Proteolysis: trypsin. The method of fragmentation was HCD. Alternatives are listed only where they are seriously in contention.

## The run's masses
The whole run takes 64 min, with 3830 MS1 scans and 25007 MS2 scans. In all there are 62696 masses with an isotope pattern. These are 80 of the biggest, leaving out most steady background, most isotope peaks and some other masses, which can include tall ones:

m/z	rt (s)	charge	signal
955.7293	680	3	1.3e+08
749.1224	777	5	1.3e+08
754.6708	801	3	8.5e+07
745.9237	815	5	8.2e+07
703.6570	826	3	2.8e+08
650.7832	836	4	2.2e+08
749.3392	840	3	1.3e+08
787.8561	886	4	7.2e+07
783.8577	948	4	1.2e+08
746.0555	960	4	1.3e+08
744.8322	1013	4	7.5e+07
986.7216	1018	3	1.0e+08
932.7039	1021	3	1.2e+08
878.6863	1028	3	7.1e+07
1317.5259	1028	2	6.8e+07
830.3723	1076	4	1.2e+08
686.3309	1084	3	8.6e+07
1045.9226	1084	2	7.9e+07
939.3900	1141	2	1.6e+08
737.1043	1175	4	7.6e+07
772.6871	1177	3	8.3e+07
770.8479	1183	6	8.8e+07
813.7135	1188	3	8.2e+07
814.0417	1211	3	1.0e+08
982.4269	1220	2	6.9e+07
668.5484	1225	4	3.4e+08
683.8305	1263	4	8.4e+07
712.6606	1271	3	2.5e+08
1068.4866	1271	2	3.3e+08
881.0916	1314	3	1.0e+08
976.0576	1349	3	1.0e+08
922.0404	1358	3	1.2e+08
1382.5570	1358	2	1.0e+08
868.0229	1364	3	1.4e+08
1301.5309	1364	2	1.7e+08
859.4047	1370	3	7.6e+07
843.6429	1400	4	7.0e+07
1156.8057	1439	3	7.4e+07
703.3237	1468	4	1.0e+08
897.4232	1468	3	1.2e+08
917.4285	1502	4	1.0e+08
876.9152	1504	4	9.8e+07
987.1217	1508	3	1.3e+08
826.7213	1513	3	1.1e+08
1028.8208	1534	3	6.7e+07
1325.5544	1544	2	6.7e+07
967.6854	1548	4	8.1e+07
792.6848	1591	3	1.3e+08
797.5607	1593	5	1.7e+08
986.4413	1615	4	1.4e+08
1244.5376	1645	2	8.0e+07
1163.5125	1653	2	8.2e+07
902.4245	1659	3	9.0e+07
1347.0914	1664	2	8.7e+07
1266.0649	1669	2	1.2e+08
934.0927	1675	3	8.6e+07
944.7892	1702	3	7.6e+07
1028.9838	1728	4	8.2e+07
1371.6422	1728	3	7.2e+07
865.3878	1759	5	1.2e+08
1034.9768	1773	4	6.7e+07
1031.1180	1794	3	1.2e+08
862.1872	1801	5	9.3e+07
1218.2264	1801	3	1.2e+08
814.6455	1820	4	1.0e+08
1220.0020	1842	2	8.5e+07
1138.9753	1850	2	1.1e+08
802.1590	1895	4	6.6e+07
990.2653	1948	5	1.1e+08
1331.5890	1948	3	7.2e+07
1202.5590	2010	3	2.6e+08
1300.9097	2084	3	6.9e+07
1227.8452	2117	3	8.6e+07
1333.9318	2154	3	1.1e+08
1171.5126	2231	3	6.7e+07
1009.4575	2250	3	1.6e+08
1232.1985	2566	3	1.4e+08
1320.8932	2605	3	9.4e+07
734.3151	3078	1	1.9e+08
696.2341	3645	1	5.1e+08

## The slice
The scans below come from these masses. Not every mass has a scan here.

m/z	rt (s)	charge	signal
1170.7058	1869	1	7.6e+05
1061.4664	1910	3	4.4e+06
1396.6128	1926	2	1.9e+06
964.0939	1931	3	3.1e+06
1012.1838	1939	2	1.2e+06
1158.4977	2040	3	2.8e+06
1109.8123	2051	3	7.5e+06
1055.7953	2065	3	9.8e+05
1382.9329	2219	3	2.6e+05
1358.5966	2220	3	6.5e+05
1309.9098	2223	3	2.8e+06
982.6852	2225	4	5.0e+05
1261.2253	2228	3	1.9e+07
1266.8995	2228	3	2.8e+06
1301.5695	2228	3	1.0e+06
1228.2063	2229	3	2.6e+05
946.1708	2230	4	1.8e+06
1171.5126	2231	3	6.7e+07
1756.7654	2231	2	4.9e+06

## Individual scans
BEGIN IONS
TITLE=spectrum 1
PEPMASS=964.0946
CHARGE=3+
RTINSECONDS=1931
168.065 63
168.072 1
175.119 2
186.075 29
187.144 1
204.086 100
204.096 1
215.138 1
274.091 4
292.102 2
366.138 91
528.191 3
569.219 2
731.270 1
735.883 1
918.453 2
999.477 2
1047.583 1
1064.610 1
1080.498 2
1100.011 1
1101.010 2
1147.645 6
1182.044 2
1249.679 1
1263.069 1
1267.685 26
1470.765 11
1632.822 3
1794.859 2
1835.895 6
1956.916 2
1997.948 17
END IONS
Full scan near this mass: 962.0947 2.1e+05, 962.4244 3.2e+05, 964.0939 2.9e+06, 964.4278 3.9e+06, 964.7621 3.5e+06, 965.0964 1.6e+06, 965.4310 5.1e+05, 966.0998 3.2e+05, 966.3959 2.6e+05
Likeliest peptide: TLTLFNVTR plus an N-glycan near 1826 Da; its composition is open - probable
Assignments: y1 at 175.119 | b2 at 215.138 | a2 at 187.144 | HexNAc-2H2O oxonium at 168.065 | HexNAc-H2O oxonium at 186.075 | HexNAc oxonium at 204.086 | HexHexNAc oxonium at 366.138 | Hex2HexNAc oxonium at 528.191 | Y2^2+ at 735.883 | Y0 at 1064.610 | Y1 at 1267.685 | Y2 at 1470.765 | Y3 at 1632.822 | Y4 at 1794.859 | Y5 at 1956.916

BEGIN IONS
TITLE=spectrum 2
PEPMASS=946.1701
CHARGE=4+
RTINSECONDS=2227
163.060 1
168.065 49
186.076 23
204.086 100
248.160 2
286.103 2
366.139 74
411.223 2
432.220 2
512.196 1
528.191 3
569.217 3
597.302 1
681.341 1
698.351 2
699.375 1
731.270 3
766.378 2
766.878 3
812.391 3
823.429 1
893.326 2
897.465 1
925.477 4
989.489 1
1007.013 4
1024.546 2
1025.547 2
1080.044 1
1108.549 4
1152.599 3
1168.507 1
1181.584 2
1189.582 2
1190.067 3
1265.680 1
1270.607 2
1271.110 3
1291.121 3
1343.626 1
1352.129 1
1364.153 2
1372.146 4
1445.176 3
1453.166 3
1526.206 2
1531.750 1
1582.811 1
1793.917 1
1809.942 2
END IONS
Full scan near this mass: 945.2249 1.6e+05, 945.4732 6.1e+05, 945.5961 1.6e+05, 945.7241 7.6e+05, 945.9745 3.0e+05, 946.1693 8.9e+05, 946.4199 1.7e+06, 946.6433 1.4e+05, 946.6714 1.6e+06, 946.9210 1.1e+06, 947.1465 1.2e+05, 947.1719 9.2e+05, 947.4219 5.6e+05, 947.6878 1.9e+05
Likeliest peptide: LN(HexNAc5Hex5Fuc1)DTTLQVLNTWYTK - probable
Assignments: y2 at 248.160 | y3 at 411.223 | y4 at 597.302 | y5 at 698.351 | y6 at 812.391 | y7 at 925.477 | y8 at 1024.546 | y9 at 1152.599 | y10 at 1265.680 | y13 at 1582.811 | HexNAc-2H2O oxonium at 168.065 | HexNAc-H2O oxonium at 186.076 | HexNAc oxonium at 204.086 | HexHexNAc oxonium at 366.139 | HexHexNAcFuc oxonium at 512.196 | Hex2HexNAc oxonium at 528.191 | Y1^2+ at 1007.013 | Y1+Fuc^2+ at 1080.044 | Y2^2+ at 1108.549 | Y2+Fuc^2+ at 1181.584 | Y3^2+ at 1189.582 | Y4^2+ at 1270.607 | Y0 at 1809.942 | y8 isotope at 1025.547 | Y4^2+ isotope at 1271.110

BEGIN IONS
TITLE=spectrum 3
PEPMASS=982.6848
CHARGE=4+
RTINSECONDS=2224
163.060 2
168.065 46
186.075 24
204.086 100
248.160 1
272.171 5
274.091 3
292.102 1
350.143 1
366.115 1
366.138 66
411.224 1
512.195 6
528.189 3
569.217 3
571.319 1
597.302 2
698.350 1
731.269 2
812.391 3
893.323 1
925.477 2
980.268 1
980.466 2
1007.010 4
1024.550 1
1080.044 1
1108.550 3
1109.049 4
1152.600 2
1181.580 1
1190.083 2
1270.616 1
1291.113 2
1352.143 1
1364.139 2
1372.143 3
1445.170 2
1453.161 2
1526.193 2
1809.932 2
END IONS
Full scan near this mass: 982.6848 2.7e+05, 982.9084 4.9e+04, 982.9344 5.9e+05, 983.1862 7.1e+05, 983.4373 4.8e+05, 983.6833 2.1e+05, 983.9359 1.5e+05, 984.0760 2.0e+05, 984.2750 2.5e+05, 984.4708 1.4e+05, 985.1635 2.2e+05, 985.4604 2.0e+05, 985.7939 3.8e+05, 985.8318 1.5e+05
Likeliest peptide: LNDTTLQVLNTWYTK with an N-glycan of about 2118 Da, composition not settled - probable
Assignments: y2 at 248.160 | y3 at 411.224 | y4 at 597.302 | y5 at 698.350 | y6 at 812.391 | y7 at 925.477 | y8 at 1024.550 | y9 at 1152.600 | HexNAc-2H2O oxonium at 168.065 | HexNAc-H2O oxonium at 186.075 | HexNAc oxonium at 204.086 | HexHexNAc oxonium at 366.138 | HexHexNAcFuc oxonium at 512.195 | Hex2HexNAc oxonium at 528.189 | Y1^2+ at 1007.010 | Y1+Fuc^2+ at 1080.044 | Y2^2+ at 1108.550 | Y2+Fuc^2+ at 1181.580 | Y0 at 1809.932 | Y2^2+ isotope at 1109.049

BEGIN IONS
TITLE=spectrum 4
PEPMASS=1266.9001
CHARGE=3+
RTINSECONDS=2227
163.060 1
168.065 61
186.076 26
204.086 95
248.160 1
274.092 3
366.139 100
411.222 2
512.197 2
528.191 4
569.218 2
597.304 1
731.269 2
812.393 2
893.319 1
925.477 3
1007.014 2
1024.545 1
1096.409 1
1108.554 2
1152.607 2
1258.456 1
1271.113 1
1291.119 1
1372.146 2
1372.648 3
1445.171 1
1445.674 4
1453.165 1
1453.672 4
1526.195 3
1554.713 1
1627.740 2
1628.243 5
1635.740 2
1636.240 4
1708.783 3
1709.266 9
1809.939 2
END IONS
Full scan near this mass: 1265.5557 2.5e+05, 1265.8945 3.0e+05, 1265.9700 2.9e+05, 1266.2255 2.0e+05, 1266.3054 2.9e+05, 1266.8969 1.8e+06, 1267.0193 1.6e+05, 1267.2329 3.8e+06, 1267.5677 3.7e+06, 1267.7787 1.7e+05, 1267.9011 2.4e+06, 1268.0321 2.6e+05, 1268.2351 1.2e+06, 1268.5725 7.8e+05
Likeliest peptide: LNDTTLQVLNTWYTK carrying about 1988 Da of N-glycan of unsettled composition, taking the precursor as the M+1 isotope peak - probable
Assignments: y2 at 248.160 | y3 at 411.222 | y4 at 597.304 | y6 at 812.393 | y7 at 925.477 | y8 at 1024.545 | y9 at 1152.607 | HexNAc-2H2O oxonium at 168.065 | HexNAc-H2O oxonium at 186.076 | HexNAc oxonium at 204.086 | HexHexNAc oxonium at 366.139 | Hex2HexNAc oxonium at 528.191 | Y1^2+ at 1007.014 | Y2^2+ at 1108.554 | Y0 at 1809.939

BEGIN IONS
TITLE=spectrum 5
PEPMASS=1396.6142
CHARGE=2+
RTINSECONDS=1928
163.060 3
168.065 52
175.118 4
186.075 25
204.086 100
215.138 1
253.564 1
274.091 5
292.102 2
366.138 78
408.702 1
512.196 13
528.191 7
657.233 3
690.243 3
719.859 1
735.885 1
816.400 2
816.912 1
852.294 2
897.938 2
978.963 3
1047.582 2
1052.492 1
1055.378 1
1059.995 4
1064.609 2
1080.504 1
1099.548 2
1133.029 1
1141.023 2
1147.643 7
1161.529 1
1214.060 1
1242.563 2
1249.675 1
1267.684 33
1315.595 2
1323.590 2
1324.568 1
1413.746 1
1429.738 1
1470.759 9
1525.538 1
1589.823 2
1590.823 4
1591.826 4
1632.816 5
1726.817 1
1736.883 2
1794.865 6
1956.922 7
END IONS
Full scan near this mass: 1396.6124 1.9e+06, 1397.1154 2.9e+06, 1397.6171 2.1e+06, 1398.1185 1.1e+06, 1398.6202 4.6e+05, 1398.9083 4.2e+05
Likeliest peptide: TLTLFNVTR carrying about 1728 Da of N-glycan of unsettled composition - probable
Assignments: y1 at 175.118 | b2 at 215.138 | HexNAc-2H2O oxonium at 168.065 | HexNAc-H2O oxonium at 186.075 | HexNAc oxonium at 204.086 | HexHexNAc oxonium at 366.138 | HexHexNAcFuc oxonium at 512.196 | Hex2HexNAc oxonium at 528.191 | Y2^2+ at 735.885 | Y3^2+ at 816.912 | Y4^2+ at 897.938 | Y5^2+ at 978.963 | Y0 at 1064.609 | Y1 at 1267.684 | Y1+Fuc at 1413.746 | Y2 at 1470.759 | Y3 at 1632.816 | Y4 at 1794.865 | Y5 at 1956.922

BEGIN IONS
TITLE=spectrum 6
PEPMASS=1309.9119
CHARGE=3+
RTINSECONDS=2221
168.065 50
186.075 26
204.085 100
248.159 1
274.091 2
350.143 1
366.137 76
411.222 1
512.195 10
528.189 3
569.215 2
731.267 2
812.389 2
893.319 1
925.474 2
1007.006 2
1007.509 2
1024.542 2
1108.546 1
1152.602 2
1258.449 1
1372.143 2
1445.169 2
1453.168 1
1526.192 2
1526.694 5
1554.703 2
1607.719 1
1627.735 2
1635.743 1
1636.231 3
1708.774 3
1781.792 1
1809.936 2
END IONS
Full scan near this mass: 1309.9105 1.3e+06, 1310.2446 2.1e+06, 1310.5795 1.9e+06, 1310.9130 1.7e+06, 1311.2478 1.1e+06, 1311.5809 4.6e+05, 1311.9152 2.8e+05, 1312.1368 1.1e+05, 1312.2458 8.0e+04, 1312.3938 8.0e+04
Likeliest peptide: LNDTTLQVLNTWYTK plus an N-glycan near 2118 Da; its composition is open - probable
Assignments: y2 at 248.159 | y3 at 411.222 | y6 at 812.389 | y7 at 925.474 | y8 at 1024.542 | y9 at 1152.602 | y8-17 at 1007.509 | HexNAc-2H2O oxonium at 168.065 | HexNAc-H2O oxonium at 186.075 | HexNAc oxonium at 204.085 | HexHexNAc oxonium at 366.137 | HexHexNAcFuc oxonium at 512.195 | Hex2HexNAc oxonium at 528.189 | Y1^2+ at 1007.006 | Y2^2+ at 1108.546 | Y0 at 1809.936

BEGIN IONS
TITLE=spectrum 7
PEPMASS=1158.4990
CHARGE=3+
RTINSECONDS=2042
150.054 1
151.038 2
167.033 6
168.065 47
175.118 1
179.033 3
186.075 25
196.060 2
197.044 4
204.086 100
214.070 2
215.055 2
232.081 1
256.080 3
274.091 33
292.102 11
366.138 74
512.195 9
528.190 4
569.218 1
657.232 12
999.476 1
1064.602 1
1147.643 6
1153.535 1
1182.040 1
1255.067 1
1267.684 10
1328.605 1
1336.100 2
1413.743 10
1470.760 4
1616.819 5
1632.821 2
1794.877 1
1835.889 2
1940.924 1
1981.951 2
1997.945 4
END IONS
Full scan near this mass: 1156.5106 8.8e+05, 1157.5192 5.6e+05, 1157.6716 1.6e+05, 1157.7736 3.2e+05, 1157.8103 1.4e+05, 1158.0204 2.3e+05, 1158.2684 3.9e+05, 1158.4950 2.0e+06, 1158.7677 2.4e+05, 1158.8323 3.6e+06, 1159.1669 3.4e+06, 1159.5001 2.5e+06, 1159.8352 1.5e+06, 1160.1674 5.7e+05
Likeliest peptide: unknown

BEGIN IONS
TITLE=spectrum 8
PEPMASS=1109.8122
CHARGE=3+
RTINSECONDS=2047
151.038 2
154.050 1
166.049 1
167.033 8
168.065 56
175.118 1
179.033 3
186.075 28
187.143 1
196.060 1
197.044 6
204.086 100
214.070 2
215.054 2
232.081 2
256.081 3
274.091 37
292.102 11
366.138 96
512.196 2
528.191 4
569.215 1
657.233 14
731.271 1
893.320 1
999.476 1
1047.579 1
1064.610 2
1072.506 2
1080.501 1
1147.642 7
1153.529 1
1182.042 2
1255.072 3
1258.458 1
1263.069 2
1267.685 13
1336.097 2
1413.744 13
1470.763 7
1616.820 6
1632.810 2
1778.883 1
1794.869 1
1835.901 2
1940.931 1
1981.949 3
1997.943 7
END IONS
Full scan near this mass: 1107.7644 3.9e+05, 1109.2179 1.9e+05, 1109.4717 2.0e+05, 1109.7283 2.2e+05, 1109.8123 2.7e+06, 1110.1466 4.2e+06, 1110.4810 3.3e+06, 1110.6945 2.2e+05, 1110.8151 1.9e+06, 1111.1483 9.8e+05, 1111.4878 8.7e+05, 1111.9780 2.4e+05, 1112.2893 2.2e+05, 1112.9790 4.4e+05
Likeliest peptide: unknown

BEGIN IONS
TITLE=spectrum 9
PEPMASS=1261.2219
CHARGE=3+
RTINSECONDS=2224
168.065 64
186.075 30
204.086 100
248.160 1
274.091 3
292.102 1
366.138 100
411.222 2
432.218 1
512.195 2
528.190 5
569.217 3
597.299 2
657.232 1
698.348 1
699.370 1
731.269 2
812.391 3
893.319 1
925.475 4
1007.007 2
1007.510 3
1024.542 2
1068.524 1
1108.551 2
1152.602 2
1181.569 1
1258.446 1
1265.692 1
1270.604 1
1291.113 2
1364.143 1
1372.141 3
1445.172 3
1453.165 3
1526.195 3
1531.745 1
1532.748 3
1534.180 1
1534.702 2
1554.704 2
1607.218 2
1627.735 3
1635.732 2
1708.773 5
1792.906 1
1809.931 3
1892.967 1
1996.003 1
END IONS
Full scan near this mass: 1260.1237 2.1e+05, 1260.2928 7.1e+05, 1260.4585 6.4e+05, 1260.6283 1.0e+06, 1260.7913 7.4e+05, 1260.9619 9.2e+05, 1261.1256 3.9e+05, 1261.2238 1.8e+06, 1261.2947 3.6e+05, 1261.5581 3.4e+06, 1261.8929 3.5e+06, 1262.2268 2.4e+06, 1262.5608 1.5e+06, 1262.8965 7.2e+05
Likeliest peptide: LNDTTLQVLNTWYTK, glycosylated (about 1972 Da of glycan, composition uncertain) - probable
Assignments: y2 at 248.160 | y3 at 411.222 | y4 at 597.299 | y5 at 698.348 | y6 at 812.391 | y7 at 925.475 | y8 at 1024.542 | y9 at 1152.602 | y10 at 1265.692 | y8-17 at 1007.510 | HexNAc-2H2O oxonium at 168.065 | HexNAc-H2O oxonium at 186.075 | HexNAc oxonium at 204.086 | HexHexNAc oxonium at 366.138 | HexHexNAcFuc oxonium at 512.195 | Hex2HexNAc oxonium at 528.190 | Y1^2+ at 1007.007 | Y2^2+ at 1108.551 | Y2+Fuc^2+ at 1181.569 | Y4^2+ at 1270.604 | Y0 at 1809.931

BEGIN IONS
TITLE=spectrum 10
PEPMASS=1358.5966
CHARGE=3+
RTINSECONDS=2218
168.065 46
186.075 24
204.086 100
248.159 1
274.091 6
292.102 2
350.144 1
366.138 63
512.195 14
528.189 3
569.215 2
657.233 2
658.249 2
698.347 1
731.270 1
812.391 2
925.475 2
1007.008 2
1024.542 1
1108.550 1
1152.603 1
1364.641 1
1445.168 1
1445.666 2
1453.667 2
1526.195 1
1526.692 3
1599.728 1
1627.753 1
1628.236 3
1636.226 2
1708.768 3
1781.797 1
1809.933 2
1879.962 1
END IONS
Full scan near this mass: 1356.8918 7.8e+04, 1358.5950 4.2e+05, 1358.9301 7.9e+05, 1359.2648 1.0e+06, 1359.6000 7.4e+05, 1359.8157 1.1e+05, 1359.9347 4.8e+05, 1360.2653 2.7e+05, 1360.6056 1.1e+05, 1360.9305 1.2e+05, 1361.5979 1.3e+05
Likeliest peptide: LN(HexNAc5Hex5Fuc1NeuAc1)DTTLQVLNTWYTK selected as M+1 - probable
Assignments: y2 at 248.159 | y5 at 698.347 | y6 at 812.391 | y7 at 925.475 | y8 at 1024.542 | y9 at 1152.603 | HexNAc-2H2O oxonium at 168.065 | HexNAc-H2O oxonium at 186.075 | HexNAc oxonium at 204.086 | NeuAc-H2O oxonium at 274.091 | NeuAc oxonium at 292.102 | HexHexNAc oxonium at 366.138 | HexHexNAcFuc oxonium at 512.195 | Hex2HexNAc oxonium at 528.189 | HexHexNAcNeuAc oxonium at 657.233 | Y1^2+ at 1007.008 | Y2^2+ at 1108.550 | Y0 at 1809.933

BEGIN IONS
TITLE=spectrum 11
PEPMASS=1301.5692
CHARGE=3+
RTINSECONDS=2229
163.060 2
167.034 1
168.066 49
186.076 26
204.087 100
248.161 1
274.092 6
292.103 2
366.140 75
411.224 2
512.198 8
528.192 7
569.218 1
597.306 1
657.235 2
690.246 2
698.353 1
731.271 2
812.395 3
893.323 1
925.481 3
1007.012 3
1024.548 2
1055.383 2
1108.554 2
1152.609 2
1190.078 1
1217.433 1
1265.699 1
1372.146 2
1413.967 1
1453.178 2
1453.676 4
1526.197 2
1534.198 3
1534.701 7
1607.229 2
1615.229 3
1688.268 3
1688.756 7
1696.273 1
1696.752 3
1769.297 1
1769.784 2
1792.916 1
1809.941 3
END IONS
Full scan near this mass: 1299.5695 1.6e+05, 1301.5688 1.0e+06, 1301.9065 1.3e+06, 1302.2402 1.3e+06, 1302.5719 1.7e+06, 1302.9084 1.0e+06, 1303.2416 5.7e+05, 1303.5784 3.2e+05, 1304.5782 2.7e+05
Likeliest peptide: LNDTTLQVLNTWYTK with an N-glycan of about 2093 Da, composition not settled - probable
Assignments: y2 at 248.161 | y3 at 411.224 | y4 at 597.306 | y5 at 698.353 | y6 at 812.395 | y7 at 925.481 | y8 at 1024.548 | y9 at 1152.609 | y10 at 1265.699 | HexNAc-2H2O oxonium at 168.066 | HexNAc-H2O oxonium at 186.076 | HexNAc oxonium at 204.087 | HexHexNAc oxonium at 366.140 | HexHexNAcFuc oxonium at 512.198 | Hex2HexNAc oxonium at 528.192 | Y1^2+ at 1007.012 | Y2^2+ at 1108.554 | Y0 at 1809.941

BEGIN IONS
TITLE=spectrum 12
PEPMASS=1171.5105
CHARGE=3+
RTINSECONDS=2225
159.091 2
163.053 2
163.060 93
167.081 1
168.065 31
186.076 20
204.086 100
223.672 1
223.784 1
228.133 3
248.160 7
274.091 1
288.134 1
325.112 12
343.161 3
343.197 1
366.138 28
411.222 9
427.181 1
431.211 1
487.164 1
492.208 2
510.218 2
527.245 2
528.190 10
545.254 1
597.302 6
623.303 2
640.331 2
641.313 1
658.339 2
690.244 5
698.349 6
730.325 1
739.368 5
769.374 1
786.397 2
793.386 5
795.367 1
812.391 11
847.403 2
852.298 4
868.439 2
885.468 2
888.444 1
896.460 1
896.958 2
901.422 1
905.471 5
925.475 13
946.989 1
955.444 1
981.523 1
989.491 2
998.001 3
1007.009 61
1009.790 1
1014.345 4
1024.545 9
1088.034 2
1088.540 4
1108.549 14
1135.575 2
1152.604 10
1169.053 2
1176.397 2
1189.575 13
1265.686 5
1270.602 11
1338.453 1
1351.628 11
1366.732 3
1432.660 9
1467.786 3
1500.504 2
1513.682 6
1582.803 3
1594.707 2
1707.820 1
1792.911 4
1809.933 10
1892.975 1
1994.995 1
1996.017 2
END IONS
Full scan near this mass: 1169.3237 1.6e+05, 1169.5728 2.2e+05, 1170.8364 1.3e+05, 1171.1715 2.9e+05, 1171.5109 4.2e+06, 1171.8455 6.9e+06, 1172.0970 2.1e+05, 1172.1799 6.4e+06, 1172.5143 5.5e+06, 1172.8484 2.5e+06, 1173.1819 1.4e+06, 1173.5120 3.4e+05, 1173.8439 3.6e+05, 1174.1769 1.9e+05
Likeliest peptide: LN(HexNAc2Hex8)DTTLQVLNTWYTK - probable
Assignments: y2 at 248.160 | y3 at 411.222 | y4 at 597.302 | y5 at 698.349 | y6 at 812.391 | y7 at 925.475 | y8 at 1024.545 | y9 at 1152.604 | y10 at 1265.686 | y11 at 1366.732 | y12 at 1467.786 | y13 at 1582.803 | b2 at 228.133 | b3 at 343.161 | b5 at 545.254 | b6 at 658.339 | b7 at 786.397 | b8 at 885.468 | y6-17 at 795.367 | y9-17 at 1135.575 | b4-17 at 427.181 | b5-18 at 527.245 | b6-18 at 640.331 | b6-17 at 641.313 | b7-17 at 769.374 | b8-17 at 868.439 | b9-17 at 981.523 | HexNAc-2H2O oxonium at 168.065 | HexNAc-H2O oxonium at 186.076 | HexNAc oxonium at 204.086 | HexHexNAc oxonium at 366.138 | Hex2HexNAc oxonium at 528.190 | Y2^3+ at 739.368 | Y3^3+ at 793.386 | Y4^3+ at 847.403 | Y5^3+ at 901.422 | Y0^2+ at 905.471 | Y1^2+ at 1007.009 | Y2^2+ at 1108.549 | Y3^2+ at 1189.575 | Y4^2+ at 1270.602 | Y5^2+ at 1351.628 | Y0 at 1809.933 | int TW at 288.134 | int TLQ at 343.197 | int DTTL at 431.211 | imm W at 159.091

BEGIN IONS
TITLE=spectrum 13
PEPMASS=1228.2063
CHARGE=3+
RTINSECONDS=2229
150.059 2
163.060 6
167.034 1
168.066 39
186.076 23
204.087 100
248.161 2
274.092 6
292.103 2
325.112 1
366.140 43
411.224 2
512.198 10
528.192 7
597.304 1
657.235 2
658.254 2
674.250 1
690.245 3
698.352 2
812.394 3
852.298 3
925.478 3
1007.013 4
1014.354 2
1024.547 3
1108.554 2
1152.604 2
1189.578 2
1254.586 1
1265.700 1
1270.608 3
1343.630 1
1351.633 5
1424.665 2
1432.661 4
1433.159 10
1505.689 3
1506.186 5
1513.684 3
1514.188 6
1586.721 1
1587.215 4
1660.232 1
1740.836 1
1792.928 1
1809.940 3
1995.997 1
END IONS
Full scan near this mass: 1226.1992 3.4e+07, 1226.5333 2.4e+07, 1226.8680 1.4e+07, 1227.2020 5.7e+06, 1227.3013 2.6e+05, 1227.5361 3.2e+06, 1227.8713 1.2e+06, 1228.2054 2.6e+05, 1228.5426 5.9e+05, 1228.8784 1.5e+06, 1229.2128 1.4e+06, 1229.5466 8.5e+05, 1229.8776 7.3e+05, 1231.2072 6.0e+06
Likeliest peptide: LNDTTLQVLNTWYTK with an N-glycan of about 1873 Da, composition not settled - probable
Assignments: y2 at 248.161 | y3 at 411.224 | y4 at 597.304 | y5 at 698.352 | y6 at 812.394 | y7 at 925.478 | y8 at 1024.547 | y9 at 1152.604 | y10 at 1265.700 | HexNAc-2H2O oxonium at 168.066 | HexNAc-H2O oxonium at 186.076 | HexNAc oxonium at 204.087 | NeuAc-H2O oxonium at 274.092 | NeuAc oxonium at 292.103 | HexHexNAc oxonium at 366.140 | Hex2HexNAc oxonium at 528.192 | HexHexNAcNeuAc oxonium at 657.235 | Y1^2+ at 1007.013 | Y2^2+ at 1108.554 | Y3^2+ at 1189.578 | Y4^2+ at 1270.608 | Y5^2+ at 1351.633 | Y0 at 1809.940

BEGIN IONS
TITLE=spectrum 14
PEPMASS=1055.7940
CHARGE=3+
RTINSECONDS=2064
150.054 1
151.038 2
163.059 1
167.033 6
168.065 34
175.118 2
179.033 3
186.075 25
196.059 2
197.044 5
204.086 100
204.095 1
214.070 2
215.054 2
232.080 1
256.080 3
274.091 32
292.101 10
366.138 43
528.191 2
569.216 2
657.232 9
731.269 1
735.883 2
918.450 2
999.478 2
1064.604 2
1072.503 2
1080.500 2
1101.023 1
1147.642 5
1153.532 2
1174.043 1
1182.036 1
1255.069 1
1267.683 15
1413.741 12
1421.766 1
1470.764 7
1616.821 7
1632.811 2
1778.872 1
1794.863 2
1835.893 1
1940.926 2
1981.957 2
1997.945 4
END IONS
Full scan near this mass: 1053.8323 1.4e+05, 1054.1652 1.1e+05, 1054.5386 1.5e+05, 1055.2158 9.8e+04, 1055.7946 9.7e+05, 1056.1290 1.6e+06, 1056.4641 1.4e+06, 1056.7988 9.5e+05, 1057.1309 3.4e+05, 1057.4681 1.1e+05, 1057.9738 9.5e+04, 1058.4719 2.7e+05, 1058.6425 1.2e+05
Likeliest peptide: unassigned

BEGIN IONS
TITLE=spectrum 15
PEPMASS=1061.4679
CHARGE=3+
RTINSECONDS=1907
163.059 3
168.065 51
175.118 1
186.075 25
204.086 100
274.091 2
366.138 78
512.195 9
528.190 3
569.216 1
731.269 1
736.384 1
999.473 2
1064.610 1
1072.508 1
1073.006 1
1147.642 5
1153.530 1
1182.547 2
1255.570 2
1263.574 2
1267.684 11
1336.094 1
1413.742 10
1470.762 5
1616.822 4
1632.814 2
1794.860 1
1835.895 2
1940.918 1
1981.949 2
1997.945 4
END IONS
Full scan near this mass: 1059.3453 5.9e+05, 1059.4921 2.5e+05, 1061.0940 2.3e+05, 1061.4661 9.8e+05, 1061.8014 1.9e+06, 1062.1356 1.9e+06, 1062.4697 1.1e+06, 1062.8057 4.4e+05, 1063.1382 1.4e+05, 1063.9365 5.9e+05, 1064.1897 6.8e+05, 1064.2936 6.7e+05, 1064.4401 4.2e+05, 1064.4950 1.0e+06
Likeliest peptide: unknown

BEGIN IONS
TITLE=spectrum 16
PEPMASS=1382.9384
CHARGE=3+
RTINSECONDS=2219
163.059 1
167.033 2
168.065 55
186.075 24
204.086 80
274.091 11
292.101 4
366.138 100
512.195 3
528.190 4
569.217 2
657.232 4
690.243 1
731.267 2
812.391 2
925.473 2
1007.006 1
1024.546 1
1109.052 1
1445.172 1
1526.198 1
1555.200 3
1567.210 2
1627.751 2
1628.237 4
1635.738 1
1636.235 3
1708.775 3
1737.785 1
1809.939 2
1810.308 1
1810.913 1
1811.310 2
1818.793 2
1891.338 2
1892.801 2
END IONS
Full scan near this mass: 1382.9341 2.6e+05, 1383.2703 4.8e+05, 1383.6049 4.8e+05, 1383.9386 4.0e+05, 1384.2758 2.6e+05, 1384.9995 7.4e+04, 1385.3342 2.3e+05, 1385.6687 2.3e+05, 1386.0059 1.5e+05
Likeliest peptide: LNDTTLQVLNTWYTK plus an N-glycan near 2337 Da; its composition is open - probable
Assignments: y6 at 812.391 | y7 at 925.473 | y8 at 1024.546 | HexNAc-2H2O oxonium at 168.065 | HexNAc-H2O oxonium at 186.075 | HexNAc oxonium at 204.086 | HexHexNAc oxonium at 366.138 | HexHexNAcFuc oxonium at 512.195 | Hex2HexNAc oxonium at 528.190 | Y1^2+ at 1007.006 | Y0 at 1809.939

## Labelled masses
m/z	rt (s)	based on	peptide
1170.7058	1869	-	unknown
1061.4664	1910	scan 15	unknown
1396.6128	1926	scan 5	TLTLFNVTR carrying about 1728 Da of N-glycan of unsettled composition
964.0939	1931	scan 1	TLTLFNVTR with an N-glycan of about 1826 Da, composition not settled
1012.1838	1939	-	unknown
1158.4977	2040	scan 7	unknown
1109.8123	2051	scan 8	unknown
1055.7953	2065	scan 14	unknown
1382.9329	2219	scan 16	LNDTTLQVLNTWYTK, glycosylated (about 2337 Da of glycan, composition uncertain)
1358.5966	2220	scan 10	LN(HexNAc5Hex5Fuc1NeuAc1)DTTLQVLNTWYTK selected as M+1
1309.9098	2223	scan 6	LNDTTLQVLNTWYTK with an N-glycan of about 2118 Da, composition not settled
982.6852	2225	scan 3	LNDTTLQVLNTWYTK with an N-glycan of about 2118 Da, composition not settled
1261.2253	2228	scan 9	LNDTTLQVLNTWYTK with an N-glycan of about 1972 Da, composition not settled
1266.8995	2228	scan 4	LNDTTLQVLNTWYTK carrying about 1988 Da of N-glycan of unsettled composition, taking the precursor as the M+1 isotope peak
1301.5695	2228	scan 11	LNDTTLQVLNTWYTK, glycosylated (about 2093 Da of glycan, composition uncertain)
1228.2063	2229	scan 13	LNDTTLQVLNTWYTK plus an N-glycan near 1873 Da; its composition is open
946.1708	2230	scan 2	LN(HexNAc5Hex5Fuc1)DTTLQVLNTWYTK
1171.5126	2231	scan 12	LN(HexNAc2Hex8)DTTLQVLNTWYTK
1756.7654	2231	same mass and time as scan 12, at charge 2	LN(HexNAc2Hex8)DTTLQVLNTWYTK